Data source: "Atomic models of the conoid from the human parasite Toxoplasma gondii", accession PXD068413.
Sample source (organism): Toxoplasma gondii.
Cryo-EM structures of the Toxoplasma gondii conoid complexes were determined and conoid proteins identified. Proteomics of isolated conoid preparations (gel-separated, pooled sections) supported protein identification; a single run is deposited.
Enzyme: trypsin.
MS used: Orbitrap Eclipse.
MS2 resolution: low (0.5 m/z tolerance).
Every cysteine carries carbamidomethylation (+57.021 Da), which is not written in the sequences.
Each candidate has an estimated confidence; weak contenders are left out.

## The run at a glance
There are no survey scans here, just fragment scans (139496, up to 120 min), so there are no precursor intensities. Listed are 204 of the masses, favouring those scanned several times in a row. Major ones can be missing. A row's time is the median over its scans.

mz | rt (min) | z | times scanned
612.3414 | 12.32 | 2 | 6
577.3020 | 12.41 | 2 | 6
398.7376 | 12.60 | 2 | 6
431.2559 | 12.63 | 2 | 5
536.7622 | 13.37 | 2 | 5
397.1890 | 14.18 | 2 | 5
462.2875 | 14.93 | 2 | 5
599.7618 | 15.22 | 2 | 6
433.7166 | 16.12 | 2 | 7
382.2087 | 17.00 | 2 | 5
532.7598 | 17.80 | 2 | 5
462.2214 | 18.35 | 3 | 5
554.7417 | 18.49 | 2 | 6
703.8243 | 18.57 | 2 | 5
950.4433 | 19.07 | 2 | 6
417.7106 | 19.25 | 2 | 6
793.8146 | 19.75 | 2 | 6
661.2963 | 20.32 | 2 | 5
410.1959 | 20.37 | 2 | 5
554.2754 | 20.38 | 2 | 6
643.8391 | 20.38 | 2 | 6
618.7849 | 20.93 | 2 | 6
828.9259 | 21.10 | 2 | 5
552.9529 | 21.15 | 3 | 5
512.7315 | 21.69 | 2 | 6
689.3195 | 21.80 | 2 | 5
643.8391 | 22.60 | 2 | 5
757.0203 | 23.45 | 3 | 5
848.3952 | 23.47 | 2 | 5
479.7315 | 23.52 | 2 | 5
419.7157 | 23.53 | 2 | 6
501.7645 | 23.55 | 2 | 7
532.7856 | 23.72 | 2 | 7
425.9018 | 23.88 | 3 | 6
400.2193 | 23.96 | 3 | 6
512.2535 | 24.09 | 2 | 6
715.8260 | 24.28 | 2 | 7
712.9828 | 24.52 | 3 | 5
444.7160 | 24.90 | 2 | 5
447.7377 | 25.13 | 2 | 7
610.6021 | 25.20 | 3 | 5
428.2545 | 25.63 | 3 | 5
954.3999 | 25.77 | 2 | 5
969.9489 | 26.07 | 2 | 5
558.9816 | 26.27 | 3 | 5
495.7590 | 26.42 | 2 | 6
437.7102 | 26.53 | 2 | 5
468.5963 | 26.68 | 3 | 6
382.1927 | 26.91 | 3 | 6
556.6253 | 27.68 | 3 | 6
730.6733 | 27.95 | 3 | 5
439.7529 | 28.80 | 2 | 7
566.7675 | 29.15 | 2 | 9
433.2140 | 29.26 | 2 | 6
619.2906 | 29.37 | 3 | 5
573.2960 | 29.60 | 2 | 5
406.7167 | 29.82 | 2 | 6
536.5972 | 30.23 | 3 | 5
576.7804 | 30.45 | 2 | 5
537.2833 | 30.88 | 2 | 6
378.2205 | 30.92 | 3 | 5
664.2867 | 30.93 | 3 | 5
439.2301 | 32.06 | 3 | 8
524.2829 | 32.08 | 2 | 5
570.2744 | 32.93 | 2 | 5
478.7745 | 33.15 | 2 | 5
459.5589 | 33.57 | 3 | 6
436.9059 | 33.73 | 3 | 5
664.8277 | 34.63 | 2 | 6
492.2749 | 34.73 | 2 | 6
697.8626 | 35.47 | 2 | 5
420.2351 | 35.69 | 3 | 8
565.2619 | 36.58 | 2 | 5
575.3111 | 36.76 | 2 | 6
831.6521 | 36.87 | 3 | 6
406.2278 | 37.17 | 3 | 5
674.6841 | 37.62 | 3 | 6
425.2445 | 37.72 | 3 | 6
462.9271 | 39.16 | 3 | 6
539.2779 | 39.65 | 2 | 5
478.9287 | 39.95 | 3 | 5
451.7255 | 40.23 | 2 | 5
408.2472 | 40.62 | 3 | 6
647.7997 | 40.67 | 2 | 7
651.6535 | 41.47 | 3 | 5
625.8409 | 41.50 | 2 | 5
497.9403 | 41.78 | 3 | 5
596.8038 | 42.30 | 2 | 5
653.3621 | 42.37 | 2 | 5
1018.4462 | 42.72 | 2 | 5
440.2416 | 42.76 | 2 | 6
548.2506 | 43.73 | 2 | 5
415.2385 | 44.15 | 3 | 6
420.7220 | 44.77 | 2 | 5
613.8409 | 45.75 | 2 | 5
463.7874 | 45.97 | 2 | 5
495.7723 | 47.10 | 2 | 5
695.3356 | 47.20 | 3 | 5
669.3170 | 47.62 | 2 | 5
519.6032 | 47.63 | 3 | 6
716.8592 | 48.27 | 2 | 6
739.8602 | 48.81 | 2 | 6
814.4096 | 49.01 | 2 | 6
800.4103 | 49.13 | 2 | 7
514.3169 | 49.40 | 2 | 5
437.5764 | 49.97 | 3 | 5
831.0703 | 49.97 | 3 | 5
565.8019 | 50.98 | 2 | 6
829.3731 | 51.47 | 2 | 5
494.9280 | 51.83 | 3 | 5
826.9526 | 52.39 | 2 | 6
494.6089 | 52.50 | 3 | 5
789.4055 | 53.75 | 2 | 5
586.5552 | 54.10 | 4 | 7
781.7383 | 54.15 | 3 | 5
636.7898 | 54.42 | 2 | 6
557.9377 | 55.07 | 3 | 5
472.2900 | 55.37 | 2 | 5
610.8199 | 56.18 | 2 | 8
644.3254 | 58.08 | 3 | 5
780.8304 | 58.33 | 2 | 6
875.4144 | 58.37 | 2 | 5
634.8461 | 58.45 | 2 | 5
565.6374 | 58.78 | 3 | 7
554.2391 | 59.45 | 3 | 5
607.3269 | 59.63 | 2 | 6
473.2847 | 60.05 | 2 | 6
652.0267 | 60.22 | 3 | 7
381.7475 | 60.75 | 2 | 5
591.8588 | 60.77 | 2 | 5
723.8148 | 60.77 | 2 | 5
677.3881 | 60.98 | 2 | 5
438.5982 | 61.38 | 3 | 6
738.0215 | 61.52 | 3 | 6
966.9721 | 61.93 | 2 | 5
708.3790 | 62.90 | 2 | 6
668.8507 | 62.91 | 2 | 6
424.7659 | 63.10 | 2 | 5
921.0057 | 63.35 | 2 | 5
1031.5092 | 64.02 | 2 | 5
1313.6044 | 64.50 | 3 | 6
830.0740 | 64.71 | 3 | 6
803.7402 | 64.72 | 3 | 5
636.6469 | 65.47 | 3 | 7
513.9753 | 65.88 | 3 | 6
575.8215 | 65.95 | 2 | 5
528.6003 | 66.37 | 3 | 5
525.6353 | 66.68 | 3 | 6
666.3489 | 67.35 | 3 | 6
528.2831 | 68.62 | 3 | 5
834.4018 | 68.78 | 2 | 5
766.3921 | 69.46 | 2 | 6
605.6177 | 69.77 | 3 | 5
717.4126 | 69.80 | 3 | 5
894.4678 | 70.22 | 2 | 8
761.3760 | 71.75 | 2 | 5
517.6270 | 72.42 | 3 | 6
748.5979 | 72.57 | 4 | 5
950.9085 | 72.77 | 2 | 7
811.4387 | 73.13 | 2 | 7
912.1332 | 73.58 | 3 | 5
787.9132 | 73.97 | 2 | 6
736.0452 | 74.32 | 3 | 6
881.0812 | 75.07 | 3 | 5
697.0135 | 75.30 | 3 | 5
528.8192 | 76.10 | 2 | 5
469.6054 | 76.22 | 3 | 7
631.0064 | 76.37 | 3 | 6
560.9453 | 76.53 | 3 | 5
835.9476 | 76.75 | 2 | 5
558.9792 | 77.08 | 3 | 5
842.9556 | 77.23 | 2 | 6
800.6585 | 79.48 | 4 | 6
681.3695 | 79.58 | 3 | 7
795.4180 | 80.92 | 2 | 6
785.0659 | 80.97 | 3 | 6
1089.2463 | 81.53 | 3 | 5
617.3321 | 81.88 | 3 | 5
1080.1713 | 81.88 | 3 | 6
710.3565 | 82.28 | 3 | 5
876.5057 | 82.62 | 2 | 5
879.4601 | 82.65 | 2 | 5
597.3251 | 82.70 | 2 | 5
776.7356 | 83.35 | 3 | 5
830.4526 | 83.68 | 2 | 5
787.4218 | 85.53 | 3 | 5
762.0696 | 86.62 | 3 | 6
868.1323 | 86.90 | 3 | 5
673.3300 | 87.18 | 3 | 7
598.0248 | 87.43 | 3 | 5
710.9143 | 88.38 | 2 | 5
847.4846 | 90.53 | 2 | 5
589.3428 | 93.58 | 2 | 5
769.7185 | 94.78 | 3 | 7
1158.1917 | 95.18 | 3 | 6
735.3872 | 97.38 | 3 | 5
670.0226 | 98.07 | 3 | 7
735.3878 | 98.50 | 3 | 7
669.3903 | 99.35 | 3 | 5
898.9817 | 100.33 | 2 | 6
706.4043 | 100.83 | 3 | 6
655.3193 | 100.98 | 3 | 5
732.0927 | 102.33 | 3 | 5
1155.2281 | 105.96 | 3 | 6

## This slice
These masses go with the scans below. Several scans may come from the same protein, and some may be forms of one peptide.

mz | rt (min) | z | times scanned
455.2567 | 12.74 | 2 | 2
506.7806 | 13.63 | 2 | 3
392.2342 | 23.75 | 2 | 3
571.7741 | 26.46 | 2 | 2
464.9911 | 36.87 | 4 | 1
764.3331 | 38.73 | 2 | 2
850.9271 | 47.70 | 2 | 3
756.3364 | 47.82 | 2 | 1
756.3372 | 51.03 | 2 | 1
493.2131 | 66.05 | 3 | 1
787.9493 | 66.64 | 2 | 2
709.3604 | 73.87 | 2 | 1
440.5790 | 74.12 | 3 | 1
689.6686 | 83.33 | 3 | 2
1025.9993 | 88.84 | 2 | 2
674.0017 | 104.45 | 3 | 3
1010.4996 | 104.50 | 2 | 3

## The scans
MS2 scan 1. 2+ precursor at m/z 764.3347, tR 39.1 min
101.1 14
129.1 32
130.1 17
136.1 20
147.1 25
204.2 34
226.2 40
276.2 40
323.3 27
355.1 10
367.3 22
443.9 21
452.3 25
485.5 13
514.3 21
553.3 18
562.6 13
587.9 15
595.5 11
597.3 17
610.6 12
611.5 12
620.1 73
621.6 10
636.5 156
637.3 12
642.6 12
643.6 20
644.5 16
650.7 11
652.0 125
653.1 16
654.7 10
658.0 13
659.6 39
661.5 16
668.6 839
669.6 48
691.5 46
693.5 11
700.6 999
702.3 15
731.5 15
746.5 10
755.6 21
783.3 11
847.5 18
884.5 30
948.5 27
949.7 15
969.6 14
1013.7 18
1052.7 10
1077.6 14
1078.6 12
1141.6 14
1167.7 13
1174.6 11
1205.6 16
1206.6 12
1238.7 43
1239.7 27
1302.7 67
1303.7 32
Hits:
* GAPPQETWM(ox)M(ox)YGK [near certain, 99%]
Ions assigned:
ion	m/z
y1	147.1
y2	204.2
y3	367.3
y4	514.3
y7	948.5
y10	1302.7
y10(2+)	652.0
y11(2+)	700.6
b2	129.1
b3	226.2
b4	323.3
parent-H2O(2+)	755.6
imm(Y)	136.1
y7 13C	949.7
y10 13C	1303.7

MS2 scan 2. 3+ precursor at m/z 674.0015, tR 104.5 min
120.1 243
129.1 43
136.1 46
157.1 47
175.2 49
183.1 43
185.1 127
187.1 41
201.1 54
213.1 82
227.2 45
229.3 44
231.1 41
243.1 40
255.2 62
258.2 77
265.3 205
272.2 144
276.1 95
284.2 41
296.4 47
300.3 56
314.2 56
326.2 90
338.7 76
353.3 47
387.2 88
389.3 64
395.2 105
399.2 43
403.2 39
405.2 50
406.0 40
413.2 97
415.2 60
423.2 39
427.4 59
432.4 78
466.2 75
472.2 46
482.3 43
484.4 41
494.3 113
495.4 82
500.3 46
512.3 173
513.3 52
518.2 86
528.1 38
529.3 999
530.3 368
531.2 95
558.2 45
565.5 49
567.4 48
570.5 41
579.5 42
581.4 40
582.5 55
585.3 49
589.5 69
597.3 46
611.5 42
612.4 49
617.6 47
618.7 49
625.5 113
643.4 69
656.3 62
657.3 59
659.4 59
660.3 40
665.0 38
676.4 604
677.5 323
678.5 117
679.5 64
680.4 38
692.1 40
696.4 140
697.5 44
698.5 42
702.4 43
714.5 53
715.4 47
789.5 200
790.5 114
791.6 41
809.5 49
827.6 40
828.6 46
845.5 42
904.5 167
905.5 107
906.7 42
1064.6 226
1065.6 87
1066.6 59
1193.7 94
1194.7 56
Hits:
* ETLSVLALECDIFPCPR [near certain, 99%]
Ions assigned:
ion	m/z
y1	175.2
y2	272.2
y3	432.4
y4	529.3
y4(2+)	265.3
y5	676.4
y6	789.5
y6(2+)	395.2
y7	904.5
y8	1064.6
y9	1193.7
y9(2+)	597.3
b2	231.1
b6	643.4
b7	714.5
b8	827.6
y3-NH3	415.2
y5-NH3	659.4
b2-H2O	213.1
b3-H2O	326.2
b4-H2O	413.2
b6-H2O	625.5
b7-H2O	696.4
b5-H2O or y4-NH3	512.3
imm(F)	120.1
y5 13C	677.5
b7-H2O 13C	697.5
y6 13C	790.5
y7 13C	905.5
y8 13C	1065.6
y9 13C	1194.7

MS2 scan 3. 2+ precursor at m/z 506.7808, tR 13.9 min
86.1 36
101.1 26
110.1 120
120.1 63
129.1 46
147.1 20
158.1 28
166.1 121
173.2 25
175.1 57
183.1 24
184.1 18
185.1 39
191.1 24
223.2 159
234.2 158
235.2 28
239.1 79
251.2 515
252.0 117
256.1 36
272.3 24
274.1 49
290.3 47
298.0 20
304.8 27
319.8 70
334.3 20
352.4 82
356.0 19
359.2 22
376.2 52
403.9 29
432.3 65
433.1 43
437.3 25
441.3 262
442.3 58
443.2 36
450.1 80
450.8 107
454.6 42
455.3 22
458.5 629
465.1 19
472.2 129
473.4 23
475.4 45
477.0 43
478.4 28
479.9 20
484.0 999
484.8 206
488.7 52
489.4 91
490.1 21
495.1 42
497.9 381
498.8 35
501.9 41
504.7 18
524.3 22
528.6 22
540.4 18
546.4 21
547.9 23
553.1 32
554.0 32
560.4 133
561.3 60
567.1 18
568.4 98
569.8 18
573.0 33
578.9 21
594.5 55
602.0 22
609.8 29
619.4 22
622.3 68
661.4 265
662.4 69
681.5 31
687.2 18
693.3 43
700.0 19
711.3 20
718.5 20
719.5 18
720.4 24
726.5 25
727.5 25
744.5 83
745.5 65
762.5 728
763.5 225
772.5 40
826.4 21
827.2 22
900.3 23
Hits:
* LHTTAIGSGR [near certain, 99%]
Ions assigned:
ion	m/z
y1	175.1
y4	376.2
y5	489.4
y6	560.4
y7	661.4
y8	762.5
b2	251.2
b3	352.4
b5	524.3
y1-NH3	158.1
y4-NH3	359.2
y5-NH3	472.2
y8-H2O	744.5
y9-H2O(2+)	441.3
b2-NH3	234.2
b3-H2O	334.3
b6-H2O	619.4
a2	223.2
parent-H2O(2+)	497.9
imm(H)	110.1
y5-NH3 13C	473.4
y6 13C	561.3
y7 13C	662.4
y8 13C	763.5

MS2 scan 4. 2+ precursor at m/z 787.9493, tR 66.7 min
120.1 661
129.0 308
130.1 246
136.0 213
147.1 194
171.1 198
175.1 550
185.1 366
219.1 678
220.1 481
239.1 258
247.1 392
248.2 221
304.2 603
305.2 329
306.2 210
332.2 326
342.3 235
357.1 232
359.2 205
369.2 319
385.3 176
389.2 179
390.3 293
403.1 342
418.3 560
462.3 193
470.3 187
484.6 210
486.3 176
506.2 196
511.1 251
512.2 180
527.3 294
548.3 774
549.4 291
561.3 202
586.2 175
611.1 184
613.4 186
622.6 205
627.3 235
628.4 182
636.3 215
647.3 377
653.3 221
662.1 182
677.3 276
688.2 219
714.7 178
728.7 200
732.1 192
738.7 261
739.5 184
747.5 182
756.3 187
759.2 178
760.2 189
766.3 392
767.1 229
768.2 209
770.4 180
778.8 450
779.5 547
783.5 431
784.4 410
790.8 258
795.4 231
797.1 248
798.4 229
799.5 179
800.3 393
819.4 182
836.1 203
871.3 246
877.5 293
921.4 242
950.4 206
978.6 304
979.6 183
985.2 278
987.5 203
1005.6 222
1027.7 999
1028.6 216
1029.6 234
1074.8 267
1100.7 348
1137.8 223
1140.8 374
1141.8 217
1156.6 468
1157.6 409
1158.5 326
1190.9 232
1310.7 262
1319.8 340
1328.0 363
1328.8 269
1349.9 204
Hits:
* VREVLTSLELPYR [near certain, 99%]
Ions assigned:
ion	m/z
y1	175.1
y4	548.3
y5	677.3
y7	877.5
y8	978.6
y10	1190.9
y11	1319.8
y12(2+)	738.7
b3	385.3
b9	1027.7
b10	1140.8
b2-NH3	239.1
parent-H2O(2+)	778.8
imm(Y)	136.0
y4 13C	549.4
y8 13C	979.6
b9 13C	1028.6
b10 13C	1141.8

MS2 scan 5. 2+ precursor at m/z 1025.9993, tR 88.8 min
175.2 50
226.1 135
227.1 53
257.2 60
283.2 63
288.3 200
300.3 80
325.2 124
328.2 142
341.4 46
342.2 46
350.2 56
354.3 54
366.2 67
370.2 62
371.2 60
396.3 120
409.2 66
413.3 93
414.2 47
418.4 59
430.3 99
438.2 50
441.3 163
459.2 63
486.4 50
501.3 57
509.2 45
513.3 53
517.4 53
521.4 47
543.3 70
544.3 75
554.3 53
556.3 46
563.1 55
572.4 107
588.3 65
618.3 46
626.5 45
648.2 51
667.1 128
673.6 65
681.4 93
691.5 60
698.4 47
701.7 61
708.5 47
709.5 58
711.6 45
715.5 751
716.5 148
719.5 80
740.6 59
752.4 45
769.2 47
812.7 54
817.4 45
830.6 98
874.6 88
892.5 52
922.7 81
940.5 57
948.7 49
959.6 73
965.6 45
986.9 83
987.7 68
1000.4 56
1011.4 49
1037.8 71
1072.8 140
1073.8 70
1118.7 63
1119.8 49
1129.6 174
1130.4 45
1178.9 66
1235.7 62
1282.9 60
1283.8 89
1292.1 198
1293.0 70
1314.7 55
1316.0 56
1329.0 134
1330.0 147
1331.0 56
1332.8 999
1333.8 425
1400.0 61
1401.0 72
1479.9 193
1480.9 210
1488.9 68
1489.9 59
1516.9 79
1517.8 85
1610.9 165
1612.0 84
Hits:
* AAGGALMFPYLEDPNTDIR [near certain, 99%]
Ions assigned:
ion	m/z
y1	175.2
y2	288.3
y6	715.5
y7	830.6
y8	959.6
y9	1072.8
y10	1235.7
y11	1332.8
y11(2+)	667.1
y12	1479.9
y12(2+)	740.6
y13	1610.9
b4	257.2
b5	328.2
b6	441.3
b7	572.4
b8	719.5
y4-H2O	486.4
y6-NH3	698.4
y11-H2O	1314.7
b7-H2O	554.3
a5	300.3
a6	413.3
a7	544.3
a8	691.5
y6 13C	716.5
y9 13C	1073.8
y11 13C	1333.8
y12 13C	1480.9
y13 13C	1612.0

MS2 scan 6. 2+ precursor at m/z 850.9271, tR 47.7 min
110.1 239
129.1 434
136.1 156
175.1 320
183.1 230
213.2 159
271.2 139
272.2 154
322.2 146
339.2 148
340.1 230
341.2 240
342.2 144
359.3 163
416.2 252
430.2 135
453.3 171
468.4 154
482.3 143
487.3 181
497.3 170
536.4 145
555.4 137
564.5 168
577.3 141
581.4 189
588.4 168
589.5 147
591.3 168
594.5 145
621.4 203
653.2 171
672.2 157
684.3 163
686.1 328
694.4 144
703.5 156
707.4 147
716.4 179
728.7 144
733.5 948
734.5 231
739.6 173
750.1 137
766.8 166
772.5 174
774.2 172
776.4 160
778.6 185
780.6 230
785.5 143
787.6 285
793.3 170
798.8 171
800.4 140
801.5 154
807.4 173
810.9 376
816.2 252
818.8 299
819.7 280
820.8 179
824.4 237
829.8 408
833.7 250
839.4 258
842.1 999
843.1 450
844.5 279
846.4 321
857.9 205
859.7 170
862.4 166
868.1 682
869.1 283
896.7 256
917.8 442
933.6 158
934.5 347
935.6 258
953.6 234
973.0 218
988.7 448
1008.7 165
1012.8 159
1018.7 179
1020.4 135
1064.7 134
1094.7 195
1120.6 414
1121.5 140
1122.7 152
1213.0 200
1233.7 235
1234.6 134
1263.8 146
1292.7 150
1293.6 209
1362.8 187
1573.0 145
Hits:
* KPLELWGCEASAPSR [near certain, 99%]
Ions assigned:
ion	m/z
y1	175.1
y3	359.3
y4	430.2
y6	588.4
y9	934.5
y10	1120.6
y11	1233.7
y12	1362.8
y14	1573.0
b3	339.2
b4	468.4
b5	581.4
b7	824.4
y3-H2O	341.2
b3-NH3	322.2
b5-NH3	564.5
a6	739.6
parent-H2O(2+)	842.1
y9 13C	935.6
y10 13C	1121.5
y11 13C	1234.6

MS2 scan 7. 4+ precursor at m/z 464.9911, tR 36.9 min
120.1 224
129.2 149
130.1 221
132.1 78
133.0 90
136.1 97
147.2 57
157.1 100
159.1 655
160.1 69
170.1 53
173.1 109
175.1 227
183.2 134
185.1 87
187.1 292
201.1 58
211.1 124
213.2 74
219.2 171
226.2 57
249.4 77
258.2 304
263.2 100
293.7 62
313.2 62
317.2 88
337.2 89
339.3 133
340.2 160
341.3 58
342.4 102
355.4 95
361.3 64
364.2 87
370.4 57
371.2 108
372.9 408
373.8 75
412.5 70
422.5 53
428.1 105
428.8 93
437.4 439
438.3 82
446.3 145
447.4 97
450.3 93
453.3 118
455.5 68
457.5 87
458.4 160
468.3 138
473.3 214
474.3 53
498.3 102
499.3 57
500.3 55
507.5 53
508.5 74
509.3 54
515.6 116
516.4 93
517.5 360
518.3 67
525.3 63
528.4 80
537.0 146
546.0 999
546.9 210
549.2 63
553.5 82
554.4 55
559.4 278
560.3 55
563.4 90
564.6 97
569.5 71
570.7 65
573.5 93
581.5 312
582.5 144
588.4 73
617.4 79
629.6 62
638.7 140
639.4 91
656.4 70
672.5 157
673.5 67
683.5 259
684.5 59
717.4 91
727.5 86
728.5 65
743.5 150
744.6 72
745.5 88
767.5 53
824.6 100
Relative to scan 6, this peptide measures about 156.10 Da heavier. Recurring here: that scan's b3, b4, b5, b7 and y1.
Hits:
* KPLELWGCEASAPSRR [near certain, 99%]
Ions assigned:
ion	m/z
y1	175.1
y4(2+)	258.2
y7(2+)	372.9
y8(2+)	437.4
y9(2+)	517.5
y10(2+)	546.0
y11(2+)	638.7
b2	226.2
b3	339.3
b4	468.3
b5	581.5
b6	767.5
b7	824.6
y2-H2O	313.2
b4-H2O	450.3
b5-H2O	563.4
imm(W)	159.1
b5 13C	582.5

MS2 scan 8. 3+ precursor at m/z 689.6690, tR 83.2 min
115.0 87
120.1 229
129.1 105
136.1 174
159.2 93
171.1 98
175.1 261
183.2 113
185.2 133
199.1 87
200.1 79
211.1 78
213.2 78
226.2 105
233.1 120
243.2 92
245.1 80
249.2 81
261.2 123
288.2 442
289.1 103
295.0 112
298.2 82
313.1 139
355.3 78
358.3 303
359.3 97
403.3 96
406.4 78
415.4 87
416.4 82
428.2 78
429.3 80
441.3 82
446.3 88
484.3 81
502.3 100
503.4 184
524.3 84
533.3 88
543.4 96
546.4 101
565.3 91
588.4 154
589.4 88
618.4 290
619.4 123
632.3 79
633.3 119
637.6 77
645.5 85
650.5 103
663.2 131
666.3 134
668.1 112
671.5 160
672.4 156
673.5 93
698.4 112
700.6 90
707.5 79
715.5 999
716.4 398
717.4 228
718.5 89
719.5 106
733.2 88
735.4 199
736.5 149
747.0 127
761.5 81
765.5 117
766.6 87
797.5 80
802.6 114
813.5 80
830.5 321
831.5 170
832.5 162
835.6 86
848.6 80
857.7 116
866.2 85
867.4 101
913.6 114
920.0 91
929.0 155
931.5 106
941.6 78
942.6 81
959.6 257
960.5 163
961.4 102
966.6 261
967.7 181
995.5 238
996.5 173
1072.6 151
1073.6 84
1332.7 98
Relative to scan 5, the neutral mass is about 16.00 Da heavier. The peaks in common include that scan's b6, y1, y2, y6, y7, y8, y9 and y11. Shifted by that mass: scan 5's b7 to 588.4, b8 to 735.4.
Hits:
* AAGGALM(ox)FPYLEDPNTDIR [near certain, 99%]
Ions assigned:
ion	m/z
y1	175.1
y2	288.2
y3	403.3
y5	618.4
y6	715.5
y6(2+)	358.3
y7	830.5
y8	959.6
y9	1072.6
y11	1332.7
b6	441.3
b7	588.4
b8	735.4
b10	995.5
y6-NH3	698.4
y8-H2O	941.6
b13-H2O(2+)	668.1
a8	707.5
imm(F)	120.1
imm(Y)	136.1
y6 13C	716.4
y7 13C	831.5
y8 13C	960.5
b10 13C	996.5
y9 13C	1073.6

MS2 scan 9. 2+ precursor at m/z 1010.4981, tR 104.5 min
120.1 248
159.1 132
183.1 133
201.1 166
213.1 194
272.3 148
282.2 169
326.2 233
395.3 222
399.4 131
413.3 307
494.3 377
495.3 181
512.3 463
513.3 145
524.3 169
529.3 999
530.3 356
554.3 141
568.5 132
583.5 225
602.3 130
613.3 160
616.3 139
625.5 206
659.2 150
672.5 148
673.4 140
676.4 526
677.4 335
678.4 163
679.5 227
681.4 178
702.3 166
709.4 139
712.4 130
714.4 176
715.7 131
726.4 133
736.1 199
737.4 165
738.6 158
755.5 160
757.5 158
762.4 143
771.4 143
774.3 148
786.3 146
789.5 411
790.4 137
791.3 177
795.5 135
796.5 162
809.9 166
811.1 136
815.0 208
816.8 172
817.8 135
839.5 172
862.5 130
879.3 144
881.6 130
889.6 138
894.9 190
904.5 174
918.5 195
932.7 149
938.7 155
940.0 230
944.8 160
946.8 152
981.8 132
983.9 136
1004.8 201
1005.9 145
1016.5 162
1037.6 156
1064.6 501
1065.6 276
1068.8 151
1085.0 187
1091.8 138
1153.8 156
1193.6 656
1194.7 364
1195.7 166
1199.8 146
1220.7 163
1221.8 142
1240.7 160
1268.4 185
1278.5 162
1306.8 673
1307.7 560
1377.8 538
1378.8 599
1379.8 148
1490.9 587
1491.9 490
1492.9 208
Same neutral mass as scan 2, at another charge and at about the same time. Shared peaks include that scan's b7, y2, y4, y5, y6, y7, y8 and y9.
Hits:
* ETLSVLALECDIFPCPR [near certain, 99%]
Ions assigned:
ion	m/z
y2	272.3
y4	529.3
y5	676.4
y6	789.5
y7	904.5
y8	1064.6
y9	1193.6
y10	1306.8
y11	1377.8
y12	1490.9
y13(2+)	795.5
b7	714.4
b3-H2O	326.2
b4-H2O	413.3
b5-H2O	512.3
b6-H2O	625.5
b9-H2O	938.7
imm(F)	120.1
b5-H2O 13C	513.3
y4 13C	530.3
y6 13C	790.4
y8 13C	1065.6
y9 13C	1194.7
y10 13C	1307.7

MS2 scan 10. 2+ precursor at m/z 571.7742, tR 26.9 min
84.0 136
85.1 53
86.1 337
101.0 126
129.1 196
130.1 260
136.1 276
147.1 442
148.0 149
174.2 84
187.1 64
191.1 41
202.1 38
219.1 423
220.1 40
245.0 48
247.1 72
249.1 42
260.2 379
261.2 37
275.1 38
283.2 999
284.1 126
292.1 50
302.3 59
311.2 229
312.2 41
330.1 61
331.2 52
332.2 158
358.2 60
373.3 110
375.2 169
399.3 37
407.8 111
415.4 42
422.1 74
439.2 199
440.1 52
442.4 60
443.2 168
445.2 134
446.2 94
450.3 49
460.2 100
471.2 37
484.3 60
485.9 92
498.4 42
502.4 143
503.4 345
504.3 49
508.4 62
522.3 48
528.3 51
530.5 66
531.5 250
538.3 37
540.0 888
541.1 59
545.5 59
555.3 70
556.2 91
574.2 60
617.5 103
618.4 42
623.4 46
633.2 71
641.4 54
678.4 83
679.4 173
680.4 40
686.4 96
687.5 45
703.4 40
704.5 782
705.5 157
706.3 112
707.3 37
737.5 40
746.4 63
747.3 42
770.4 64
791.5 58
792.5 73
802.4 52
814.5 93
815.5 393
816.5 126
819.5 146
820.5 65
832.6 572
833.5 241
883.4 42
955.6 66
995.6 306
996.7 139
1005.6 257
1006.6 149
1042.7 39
Hits:
* M(ox)YQSDEIIK [near certain, 99%]
Ions assigned:
ion	m/z
y1	147.1
y2	260.2
y3	373.3
y4	502.4
y5	617.5
y6	704.5
y7	832.6
y8	995.6
b2	311.2
b3	439.2
b5	641.4
b6	770.4
b7	883.4
y1-H2O	129.1
y1-NH3	130.1
y4-H2O	484.3
y6-H2O	686.4
y7-H2O	814.5
b3-NH3	422.1
a2	283.2
imm(L/I)	86.1
imm(Y)	136.1
b3 13C	440.1
y5 13C	618.4
y6-H2O 13C	687.5
y6 13C	705.5
y7 13C	833.5
y8 13C	996.7

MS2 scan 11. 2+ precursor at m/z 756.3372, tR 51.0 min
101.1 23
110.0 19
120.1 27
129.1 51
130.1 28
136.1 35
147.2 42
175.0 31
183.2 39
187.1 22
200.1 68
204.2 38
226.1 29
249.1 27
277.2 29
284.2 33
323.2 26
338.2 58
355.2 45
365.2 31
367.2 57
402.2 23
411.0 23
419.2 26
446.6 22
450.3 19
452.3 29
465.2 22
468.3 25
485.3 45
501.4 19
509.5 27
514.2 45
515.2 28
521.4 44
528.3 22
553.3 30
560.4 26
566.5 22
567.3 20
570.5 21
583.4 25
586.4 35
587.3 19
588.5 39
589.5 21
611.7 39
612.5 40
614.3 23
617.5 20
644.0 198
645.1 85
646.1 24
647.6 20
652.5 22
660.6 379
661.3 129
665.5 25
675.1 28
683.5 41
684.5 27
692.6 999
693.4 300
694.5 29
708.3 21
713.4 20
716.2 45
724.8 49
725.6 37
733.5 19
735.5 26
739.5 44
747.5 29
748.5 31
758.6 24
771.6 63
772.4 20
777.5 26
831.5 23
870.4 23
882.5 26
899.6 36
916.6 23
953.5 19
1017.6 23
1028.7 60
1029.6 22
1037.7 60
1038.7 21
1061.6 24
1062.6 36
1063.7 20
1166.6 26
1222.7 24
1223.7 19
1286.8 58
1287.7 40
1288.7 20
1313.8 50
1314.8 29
Compared with scan 1, this peptide measures about 15.99 Da lighter. Recurring here: that scan's b3, b4, y1, y2, y3 and y4. Moved by the same mass, divided by the ion's charge: that scan's y10(2+) to 644.0, y11(2+) to 692.6.
Hits:
* GAPPQETWMM(ox)YGK [very likely, 95%]
Ions assigned:
ion	m/z
y1	147.2
y2	204.2
y3	367.2
y4	514.2
y6	831.5
y8	1061.6
y10(2+)	644.0
y11(2+)	692.6
b3	226.1
b4	323.2
y2-NH3	187.1
a2	101.1
imm(Y)	136.1

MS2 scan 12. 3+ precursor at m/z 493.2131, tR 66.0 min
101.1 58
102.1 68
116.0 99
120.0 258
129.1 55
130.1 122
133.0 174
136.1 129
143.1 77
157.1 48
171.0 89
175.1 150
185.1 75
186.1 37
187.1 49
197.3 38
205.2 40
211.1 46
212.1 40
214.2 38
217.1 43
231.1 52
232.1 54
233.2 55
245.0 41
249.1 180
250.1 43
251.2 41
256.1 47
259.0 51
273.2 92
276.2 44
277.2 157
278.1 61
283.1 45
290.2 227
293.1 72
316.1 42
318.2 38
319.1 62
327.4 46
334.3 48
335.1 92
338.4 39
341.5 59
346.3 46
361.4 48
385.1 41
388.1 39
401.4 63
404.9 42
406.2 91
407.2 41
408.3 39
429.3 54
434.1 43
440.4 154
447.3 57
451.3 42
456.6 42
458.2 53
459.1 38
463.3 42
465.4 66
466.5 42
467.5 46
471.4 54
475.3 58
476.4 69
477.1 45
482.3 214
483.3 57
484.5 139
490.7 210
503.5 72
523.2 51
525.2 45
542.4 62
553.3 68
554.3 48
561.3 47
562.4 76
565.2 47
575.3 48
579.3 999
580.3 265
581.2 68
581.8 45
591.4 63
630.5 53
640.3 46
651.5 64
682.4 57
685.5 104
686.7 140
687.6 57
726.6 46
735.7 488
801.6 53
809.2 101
Hits:
* LYEFEGCPFCR [near certain, 99%]
Ions assigned:
ion	m/z
y1	175.1
y2	335.1
y3	482.3
y4	579.3
y4(2+)	290.2
b2	277.2
b3	406.2
b4	553.3
b5	682.4
a2	249.1
imm(F)	120.0
imm(Y)	136.1
y3 13C	483.3
y4 13C	580.3

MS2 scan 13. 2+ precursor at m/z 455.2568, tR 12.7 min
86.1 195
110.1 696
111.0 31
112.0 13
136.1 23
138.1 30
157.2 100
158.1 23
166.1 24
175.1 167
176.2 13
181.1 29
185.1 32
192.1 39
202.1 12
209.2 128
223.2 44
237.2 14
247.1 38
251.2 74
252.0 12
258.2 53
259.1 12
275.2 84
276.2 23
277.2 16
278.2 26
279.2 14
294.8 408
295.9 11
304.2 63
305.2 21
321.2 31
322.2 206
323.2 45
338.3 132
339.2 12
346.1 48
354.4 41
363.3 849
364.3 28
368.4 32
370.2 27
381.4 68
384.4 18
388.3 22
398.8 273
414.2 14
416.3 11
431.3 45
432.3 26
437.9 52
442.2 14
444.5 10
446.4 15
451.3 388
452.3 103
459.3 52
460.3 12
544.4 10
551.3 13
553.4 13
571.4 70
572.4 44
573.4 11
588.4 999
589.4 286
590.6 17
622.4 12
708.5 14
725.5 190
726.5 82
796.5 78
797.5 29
Hits:
* LAHHIYR [near certain, 99%]
Ions assigned:
ion	m/z
y1	175.1
y2	338.3
y3	451.3
y4	588.4
y4(2+)	294.8
y5	725.5
y5(2+)	363.3
y6	796.5
y6(2+)	398.8
b2	185.1
b3	322.2
b4	459.3
b5	572.4
y2-NH3	321.2
y4-NH3	571.4
b3-H2O	304.2
a4	431.3
a2 or y1-H2O	157.2
imm(H)	110.1
imm(Y)	136.1
y3 13C	452.3
b4 13C	460.3
b5 13C	573.4
y4 13C	589.4
y5 13C	726.5
y6 13C	797.5

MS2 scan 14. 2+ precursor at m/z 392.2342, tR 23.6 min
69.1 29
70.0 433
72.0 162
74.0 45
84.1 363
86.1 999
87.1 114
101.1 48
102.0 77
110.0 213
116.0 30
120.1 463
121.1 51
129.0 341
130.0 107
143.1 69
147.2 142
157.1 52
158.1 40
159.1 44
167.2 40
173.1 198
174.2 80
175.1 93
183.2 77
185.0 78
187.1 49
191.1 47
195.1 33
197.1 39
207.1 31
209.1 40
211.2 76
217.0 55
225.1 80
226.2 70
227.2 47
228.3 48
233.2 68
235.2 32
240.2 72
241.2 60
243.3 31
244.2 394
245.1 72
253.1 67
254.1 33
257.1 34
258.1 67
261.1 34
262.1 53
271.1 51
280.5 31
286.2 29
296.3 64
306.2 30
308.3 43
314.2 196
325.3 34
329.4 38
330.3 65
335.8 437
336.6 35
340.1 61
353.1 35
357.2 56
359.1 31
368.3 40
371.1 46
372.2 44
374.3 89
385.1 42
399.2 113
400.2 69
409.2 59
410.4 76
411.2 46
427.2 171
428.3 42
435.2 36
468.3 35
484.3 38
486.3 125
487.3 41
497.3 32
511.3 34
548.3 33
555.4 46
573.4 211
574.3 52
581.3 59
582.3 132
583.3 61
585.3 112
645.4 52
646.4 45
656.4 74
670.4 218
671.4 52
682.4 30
Hits:
* IPSELPK [near certain, 98%]
Ions assigned:
ion	m/z
y1	147.2
y2	244.2
y3	357.2
y4	486.3
y5	573.4
y6	670.4
y6(2+)	335.8
b2	211.2
b4	427.2
y4-H2O	468.3
y5-H2O	555.4
b4-H2O	409.2
a2	183.2
a4	399.2
imm(P)	70.0
b4 13C	428.3
y4 13C	487.3
y5 13C	574.3
y6 13C	671.4

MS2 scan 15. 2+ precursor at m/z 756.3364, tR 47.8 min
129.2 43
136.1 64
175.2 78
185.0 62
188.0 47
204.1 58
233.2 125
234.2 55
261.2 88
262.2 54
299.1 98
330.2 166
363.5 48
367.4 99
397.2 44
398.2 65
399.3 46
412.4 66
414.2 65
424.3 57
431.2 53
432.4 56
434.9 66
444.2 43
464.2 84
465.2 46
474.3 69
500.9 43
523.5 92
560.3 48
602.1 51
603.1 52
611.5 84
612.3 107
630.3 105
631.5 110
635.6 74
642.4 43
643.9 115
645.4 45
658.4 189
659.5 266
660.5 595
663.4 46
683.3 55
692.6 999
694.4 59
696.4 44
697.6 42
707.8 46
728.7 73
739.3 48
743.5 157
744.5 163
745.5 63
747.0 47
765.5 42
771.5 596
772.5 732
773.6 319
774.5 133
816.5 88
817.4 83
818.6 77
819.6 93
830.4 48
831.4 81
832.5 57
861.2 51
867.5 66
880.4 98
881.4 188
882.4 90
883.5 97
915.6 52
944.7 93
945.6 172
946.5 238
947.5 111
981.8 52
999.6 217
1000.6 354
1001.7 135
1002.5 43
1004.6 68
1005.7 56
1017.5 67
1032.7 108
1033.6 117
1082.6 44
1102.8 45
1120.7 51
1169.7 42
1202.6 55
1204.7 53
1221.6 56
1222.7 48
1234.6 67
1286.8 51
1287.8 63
Same precursor as scan 11, but 3 min earlier. Shared peaks include that scan's y2, y3, y6, y10(2+) and y11(2+).
Hits:
* GAPPQETWMM(ox)YGK [toss-up, 55%]
* GAPPQETWM(ox)MYGK [long shot, 35%]
Ions assigned (top candidate):
ion	m/z
y2	204.1
y3	367.4
y5	645.4
y6	831.4
y10(2+)	643.9
y11(2+)	692.6
b8	867.5
b7-H2O	663.4
imm(Y)	136.1

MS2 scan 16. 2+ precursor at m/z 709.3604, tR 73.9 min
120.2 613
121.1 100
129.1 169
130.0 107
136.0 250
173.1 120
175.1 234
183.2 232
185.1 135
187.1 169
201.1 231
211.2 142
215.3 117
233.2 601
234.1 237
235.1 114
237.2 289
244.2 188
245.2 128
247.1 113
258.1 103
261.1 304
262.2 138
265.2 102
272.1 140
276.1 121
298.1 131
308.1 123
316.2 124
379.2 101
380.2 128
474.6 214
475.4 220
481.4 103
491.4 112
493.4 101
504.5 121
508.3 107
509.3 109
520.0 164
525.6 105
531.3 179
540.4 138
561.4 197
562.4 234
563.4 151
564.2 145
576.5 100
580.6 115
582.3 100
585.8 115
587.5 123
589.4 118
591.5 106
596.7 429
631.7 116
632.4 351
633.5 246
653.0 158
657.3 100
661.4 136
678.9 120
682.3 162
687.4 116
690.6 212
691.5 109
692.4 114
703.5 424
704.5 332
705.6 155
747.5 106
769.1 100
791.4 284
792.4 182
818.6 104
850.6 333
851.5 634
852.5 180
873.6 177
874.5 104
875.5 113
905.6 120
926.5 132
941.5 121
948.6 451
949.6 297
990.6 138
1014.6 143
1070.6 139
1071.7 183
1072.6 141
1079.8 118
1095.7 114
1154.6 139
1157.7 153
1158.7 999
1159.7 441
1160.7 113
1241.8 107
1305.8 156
Hits:
* LFSGYFAASGLER [near certain, 99%]
Ions assigned:
ion	m/z
y1	175.1
y5	561.4
y6	632.4
y7	703.5
y8	850.6
y10	1070.6
y11	1157.7
y12(2+)	653.0
b2	261.1
b9-H2O	926.5
a2	233.2
a5	540.4
imm(F)	120.2
imm(Y)	136.0

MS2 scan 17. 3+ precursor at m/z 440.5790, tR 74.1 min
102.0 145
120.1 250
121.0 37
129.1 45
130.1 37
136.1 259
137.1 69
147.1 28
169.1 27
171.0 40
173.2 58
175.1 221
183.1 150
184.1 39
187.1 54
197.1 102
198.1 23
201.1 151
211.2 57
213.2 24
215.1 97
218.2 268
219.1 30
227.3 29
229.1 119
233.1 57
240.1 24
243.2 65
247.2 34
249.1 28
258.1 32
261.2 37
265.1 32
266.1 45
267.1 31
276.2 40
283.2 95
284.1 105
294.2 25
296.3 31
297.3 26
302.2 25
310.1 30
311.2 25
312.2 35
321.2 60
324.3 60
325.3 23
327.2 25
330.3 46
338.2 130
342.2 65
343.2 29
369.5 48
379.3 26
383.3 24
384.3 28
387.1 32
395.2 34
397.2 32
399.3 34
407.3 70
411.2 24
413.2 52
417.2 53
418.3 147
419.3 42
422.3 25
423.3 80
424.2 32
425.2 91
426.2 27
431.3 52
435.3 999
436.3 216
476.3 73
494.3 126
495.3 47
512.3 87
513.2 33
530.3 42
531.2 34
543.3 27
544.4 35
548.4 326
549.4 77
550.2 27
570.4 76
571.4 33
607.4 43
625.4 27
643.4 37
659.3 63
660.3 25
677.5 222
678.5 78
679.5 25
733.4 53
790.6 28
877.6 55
Compared with scan 4, this peptide measures about 255.17 Da lighter. Recurring here: scan 4's y1, y4, y5 and y7.
Hits:
* EVLTSLELPYR [near certain, 99%]
Ions assigned:
ion	m/z
y1	175.1
y2	338.2
y3	435.3
y3(2+)	218.2
y4	548.4
y5	677.5
y6	790.6
y7	877.6
b2	229.1
b3	342.2
b6	643.4
y3-NH3	418.3
b3-H2O	324.3
b4-H2O	425.2
b5-H2O	512.3
a1	102.0
a2	201.1
imm(Y)	136.1
y3-NH3 13C	419.3
b4-H2O 13C	426.2
y3 13C	436.3
b5-H2O 13C	513.2
y4 13C	549.4
y5 13C	678.5

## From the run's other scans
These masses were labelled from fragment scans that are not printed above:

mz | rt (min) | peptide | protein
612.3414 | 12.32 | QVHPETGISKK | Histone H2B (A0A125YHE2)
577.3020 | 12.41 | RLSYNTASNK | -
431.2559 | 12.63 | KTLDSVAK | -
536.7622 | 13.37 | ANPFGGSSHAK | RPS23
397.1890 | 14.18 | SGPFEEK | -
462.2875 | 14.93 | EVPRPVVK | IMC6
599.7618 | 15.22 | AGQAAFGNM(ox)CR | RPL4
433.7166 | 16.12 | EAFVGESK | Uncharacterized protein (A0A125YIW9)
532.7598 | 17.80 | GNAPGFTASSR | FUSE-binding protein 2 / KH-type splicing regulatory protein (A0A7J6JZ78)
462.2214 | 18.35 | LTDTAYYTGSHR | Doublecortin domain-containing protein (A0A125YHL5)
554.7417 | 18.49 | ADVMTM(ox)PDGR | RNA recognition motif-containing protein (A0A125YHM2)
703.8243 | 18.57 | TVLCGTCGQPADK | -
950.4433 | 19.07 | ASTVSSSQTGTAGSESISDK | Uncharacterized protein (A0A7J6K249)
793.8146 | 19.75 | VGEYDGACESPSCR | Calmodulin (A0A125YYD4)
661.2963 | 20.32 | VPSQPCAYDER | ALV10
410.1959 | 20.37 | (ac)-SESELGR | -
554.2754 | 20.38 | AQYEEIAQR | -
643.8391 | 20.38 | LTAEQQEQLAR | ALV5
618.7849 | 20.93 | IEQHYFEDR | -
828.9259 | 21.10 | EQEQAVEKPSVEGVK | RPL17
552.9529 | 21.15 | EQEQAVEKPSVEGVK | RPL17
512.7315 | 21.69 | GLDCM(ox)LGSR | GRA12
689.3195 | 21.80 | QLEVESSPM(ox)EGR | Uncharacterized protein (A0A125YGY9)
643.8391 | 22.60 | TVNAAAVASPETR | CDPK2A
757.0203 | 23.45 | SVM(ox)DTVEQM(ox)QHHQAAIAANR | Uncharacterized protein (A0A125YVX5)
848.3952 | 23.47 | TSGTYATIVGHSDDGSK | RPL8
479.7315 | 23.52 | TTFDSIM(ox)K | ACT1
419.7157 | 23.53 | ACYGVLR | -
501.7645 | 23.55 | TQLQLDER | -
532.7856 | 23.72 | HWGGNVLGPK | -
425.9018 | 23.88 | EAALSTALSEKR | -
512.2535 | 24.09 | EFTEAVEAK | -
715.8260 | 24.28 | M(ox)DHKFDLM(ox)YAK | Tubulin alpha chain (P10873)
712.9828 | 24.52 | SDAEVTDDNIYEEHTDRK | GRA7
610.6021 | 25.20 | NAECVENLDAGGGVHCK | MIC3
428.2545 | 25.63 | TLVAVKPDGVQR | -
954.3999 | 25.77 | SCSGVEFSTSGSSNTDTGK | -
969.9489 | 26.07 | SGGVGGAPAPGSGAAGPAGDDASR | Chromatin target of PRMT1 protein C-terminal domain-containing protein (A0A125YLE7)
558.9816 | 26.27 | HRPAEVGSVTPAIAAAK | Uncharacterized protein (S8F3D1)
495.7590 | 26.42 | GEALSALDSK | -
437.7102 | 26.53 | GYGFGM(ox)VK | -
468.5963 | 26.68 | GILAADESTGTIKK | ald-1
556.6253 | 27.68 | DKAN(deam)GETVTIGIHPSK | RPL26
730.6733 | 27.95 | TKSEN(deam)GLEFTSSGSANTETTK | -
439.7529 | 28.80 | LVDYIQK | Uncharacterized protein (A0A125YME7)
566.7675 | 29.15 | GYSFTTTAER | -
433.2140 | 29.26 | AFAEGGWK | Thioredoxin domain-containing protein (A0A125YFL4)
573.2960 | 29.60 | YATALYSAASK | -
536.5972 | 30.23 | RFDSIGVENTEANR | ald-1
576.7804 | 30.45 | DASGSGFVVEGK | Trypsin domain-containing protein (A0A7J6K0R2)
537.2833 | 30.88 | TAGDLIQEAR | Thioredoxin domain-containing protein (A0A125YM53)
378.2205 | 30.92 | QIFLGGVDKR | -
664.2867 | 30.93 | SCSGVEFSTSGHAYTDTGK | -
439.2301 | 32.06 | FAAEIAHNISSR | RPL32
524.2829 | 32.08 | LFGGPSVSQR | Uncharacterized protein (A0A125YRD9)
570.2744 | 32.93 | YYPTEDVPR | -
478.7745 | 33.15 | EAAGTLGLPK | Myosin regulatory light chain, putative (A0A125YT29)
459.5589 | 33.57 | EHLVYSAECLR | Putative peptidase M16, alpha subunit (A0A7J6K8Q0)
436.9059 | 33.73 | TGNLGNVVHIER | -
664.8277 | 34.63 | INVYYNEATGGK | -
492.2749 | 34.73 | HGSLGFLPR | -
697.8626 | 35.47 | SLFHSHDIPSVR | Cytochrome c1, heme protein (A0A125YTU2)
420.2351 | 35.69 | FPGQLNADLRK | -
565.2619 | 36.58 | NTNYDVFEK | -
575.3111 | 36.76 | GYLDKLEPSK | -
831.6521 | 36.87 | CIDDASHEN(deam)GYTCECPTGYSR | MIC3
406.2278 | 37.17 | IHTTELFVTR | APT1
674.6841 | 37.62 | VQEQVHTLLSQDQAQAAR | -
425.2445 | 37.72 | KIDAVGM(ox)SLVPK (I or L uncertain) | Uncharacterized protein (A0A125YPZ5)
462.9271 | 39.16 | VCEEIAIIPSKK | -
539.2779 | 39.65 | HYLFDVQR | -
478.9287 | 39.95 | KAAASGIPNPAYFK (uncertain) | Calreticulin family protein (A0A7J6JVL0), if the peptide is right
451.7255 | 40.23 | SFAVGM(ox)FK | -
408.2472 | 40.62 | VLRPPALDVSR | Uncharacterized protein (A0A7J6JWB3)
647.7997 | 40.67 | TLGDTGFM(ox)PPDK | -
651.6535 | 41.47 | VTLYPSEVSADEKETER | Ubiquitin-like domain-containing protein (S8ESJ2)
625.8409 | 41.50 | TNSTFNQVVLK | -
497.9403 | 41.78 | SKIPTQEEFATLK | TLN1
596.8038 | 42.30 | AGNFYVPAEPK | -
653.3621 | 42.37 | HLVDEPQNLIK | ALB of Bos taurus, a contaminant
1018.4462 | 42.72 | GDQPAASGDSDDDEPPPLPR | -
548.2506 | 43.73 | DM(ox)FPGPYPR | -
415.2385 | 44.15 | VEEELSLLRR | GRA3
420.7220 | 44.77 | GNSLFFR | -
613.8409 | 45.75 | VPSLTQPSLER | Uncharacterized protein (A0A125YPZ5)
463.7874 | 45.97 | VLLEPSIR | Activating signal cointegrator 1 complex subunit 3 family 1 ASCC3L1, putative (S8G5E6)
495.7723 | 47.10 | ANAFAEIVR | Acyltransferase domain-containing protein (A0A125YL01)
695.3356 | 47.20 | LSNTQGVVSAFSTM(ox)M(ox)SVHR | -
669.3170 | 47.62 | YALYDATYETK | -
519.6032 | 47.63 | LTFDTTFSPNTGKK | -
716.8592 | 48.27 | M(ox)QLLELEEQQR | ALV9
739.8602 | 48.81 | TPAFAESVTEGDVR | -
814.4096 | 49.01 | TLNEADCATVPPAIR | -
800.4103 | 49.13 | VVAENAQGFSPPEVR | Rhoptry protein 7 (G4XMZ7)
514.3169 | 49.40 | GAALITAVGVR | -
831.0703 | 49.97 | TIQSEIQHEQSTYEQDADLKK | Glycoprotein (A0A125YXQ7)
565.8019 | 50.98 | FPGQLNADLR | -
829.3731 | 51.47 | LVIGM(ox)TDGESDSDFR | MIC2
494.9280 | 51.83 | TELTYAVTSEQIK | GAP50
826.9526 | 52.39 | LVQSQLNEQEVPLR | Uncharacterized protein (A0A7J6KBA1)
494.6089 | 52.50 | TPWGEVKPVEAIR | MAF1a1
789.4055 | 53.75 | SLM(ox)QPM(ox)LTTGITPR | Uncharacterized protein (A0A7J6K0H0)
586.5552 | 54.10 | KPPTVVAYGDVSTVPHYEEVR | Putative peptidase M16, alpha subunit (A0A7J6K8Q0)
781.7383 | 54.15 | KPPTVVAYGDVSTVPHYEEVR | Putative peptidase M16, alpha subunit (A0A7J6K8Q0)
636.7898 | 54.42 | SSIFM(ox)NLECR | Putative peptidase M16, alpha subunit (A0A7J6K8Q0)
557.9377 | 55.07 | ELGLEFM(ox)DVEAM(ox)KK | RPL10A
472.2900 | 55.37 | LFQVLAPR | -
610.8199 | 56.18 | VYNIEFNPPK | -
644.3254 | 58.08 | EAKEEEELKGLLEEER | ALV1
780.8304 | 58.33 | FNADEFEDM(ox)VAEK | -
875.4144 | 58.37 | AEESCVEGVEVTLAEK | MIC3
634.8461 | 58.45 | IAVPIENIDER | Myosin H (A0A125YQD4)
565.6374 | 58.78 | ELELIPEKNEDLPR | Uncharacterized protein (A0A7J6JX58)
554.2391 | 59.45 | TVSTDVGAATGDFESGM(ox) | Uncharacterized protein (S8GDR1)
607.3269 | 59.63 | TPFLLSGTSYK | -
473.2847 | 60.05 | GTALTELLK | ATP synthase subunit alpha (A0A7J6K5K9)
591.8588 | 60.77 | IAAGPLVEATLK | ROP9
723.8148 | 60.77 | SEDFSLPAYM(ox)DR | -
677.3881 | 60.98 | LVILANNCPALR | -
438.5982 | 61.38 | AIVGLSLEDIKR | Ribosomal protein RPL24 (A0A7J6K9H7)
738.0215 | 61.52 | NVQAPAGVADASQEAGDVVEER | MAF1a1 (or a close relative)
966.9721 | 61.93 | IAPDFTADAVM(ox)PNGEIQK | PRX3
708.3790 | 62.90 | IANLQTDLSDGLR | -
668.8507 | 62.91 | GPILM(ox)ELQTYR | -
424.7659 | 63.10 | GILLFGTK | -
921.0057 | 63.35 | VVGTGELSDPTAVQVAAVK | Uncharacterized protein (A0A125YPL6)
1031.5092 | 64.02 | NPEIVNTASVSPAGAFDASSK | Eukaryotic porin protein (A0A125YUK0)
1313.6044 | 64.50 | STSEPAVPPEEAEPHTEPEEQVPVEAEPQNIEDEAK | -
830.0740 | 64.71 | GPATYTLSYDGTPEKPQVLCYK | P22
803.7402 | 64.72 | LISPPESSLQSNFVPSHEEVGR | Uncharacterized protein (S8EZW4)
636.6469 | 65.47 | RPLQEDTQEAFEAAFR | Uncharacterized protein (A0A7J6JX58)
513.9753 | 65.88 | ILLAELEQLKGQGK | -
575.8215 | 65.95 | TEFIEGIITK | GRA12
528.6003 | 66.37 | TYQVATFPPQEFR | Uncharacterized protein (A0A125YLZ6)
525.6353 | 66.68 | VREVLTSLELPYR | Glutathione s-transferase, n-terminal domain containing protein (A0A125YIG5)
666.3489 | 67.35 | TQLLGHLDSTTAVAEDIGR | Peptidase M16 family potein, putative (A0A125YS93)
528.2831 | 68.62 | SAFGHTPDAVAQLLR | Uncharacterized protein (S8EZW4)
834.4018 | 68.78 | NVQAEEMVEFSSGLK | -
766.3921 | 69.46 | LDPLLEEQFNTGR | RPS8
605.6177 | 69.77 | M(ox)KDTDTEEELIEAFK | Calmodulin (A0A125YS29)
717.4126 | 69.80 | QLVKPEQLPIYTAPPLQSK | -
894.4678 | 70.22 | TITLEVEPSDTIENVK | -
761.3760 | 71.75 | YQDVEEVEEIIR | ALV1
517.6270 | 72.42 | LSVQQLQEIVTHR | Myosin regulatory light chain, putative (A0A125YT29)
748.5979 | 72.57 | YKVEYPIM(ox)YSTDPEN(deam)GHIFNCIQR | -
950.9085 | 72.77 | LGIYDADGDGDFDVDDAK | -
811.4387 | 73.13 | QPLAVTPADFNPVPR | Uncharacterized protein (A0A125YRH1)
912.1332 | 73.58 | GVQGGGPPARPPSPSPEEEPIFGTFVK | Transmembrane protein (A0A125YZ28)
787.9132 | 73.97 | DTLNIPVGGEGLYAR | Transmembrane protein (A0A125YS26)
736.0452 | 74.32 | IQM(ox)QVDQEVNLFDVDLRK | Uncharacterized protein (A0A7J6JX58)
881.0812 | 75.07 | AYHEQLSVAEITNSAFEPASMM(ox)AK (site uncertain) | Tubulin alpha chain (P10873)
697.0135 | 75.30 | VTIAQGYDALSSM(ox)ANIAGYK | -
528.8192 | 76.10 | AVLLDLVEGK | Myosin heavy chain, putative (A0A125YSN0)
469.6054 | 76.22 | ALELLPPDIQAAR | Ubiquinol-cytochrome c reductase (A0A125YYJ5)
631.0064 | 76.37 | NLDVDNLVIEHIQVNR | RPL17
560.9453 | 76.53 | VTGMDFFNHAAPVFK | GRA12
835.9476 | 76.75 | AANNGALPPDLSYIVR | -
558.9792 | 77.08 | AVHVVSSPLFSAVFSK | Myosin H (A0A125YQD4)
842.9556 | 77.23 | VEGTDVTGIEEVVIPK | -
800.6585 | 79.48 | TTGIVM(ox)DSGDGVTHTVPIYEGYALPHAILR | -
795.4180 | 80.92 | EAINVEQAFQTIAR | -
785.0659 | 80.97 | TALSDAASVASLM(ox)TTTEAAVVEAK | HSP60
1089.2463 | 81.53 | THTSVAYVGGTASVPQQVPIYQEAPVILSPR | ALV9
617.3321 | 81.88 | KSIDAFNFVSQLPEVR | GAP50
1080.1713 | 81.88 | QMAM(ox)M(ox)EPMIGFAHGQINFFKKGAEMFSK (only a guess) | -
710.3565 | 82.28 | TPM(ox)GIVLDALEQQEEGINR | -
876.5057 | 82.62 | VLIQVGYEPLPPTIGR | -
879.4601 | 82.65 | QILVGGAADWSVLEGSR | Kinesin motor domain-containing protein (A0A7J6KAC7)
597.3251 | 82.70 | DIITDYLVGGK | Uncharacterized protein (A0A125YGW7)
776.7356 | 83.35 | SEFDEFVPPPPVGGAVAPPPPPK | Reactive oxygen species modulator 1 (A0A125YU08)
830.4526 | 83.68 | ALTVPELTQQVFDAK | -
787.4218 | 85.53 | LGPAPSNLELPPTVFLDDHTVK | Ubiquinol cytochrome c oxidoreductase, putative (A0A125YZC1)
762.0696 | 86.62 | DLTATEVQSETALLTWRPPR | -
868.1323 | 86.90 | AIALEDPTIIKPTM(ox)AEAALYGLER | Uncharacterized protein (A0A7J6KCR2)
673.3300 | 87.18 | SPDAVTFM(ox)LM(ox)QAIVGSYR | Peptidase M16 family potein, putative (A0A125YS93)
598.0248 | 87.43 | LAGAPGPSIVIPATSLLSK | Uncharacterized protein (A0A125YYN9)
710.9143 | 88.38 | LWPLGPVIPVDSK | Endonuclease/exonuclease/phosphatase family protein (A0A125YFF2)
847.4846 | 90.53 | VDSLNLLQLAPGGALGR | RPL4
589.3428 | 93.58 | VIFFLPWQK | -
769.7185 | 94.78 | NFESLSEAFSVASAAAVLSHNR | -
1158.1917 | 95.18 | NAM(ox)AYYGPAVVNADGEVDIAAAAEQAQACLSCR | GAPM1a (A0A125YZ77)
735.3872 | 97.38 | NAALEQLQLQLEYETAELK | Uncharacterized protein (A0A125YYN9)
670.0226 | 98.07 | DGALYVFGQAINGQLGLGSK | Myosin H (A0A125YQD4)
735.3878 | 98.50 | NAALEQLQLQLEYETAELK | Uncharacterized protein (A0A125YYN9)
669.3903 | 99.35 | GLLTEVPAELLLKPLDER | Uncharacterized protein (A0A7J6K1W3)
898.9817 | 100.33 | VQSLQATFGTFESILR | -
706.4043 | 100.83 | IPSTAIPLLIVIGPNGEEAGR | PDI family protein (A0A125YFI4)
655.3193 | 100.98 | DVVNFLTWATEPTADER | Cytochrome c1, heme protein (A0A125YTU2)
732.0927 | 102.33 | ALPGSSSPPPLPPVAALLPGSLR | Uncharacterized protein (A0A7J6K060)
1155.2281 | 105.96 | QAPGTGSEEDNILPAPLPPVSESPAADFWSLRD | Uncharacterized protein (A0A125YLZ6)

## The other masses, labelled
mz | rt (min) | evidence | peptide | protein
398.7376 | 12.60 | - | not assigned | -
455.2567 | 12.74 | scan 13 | LAHHIYR | Glutathione s-transferase, n-terminal domain containing protein (A0A125YIG5)
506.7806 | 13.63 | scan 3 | LHTTAIGSGR | Glutathione s-transferase, n-terminal domain containing protein (A0A125YIG5)
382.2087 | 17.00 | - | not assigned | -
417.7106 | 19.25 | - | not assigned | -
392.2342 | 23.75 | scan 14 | IPSELPK | Glutathione s-transferase, n-terminal domain containing protein (A0A125YIG5)
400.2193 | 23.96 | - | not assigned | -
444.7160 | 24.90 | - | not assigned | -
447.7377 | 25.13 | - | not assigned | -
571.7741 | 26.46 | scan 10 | M(ox)YQSDEIIK | Glutathione s-transferase, n-terminal domain containing protein (A0A125YIG5)
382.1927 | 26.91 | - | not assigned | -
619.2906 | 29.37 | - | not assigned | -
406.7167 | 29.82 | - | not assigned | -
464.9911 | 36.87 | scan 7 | KPLELWGCEASAPSRR | Glutathione s-transferase, n-terminal domain containing protein (A0A125YIG5)
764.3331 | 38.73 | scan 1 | GAPPQETWM(ox)M(ox)YGK | Glutathione s-transferase, n-terminal domain containing protein (A0A125YIG5)
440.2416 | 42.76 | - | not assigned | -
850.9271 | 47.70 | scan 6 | KPLELWGCEASAPSR | Glutathione s-transferase, n-terminal domain containing protein (A0A125YIG5)
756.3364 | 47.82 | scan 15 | GAPPQETWMM(ox)YGK (site uncertain) | Glutathione s-transferase, n-terminal domain containing protein (A0A125YIG5)
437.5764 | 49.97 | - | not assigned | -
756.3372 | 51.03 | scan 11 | GAPPQETWMM(ox)YGK | Glutathione s-transferase, n-terminal domain containing protein (A0A125YIG5)
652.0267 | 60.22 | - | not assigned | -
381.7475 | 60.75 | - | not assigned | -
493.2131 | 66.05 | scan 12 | LYEFEGCPFCR | Glutathione s-transferase, n-terminal domain containing protein (A0A125YIG5)
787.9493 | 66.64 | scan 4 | VREVLTSLELPYR | Glutathione s-transferase, n-terminal domain containing protein (A0A125YIG5)
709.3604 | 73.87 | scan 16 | LFSGYFAASGLER | Glutathione s-transferase, n-terminal domain containing protein (A0A125YIG5)
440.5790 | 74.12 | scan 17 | EVLTSLELPYR | Glutathione s-transferase, n-terminal domain containing protein (A0A125YIG5)
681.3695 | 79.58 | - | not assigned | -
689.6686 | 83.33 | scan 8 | AAGGALM(ox)FPYLEDPNTDIR | Glutathione s-transferase, n-terminal domain containing protein (A0A125YIG5)
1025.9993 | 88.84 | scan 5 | AAGGALMFPYLEDPNTDIR | Glutathione s-transferase, n-terminal domain containing protein (A0A125YIG5)
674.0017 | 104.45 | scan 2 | ETLSVLALECDIFPCPR | Glutathione s-transferase, n-terminal domain containing protein (A0A125YIG5)
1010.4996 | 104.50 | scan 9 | ETLSVLALECDIFPCPR | Glutathione s-transferase, n-terminal domain containing protein (A0A125YIG5)

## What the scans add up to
- Scans 1, 2, 3, 4, 5, 6, 7, 8, 9, 10, 11, 12, 13, 14, 15, 16 and 17: 13 peptides of Glutathione s-transferase, n-terminal domain containing protein (TGME49_306030, A0A125YIG5). These scans cover residues 3-9, 66-78, 88-98, 102-118, 138-165, 211-256 and 316-328 of its 333 residues.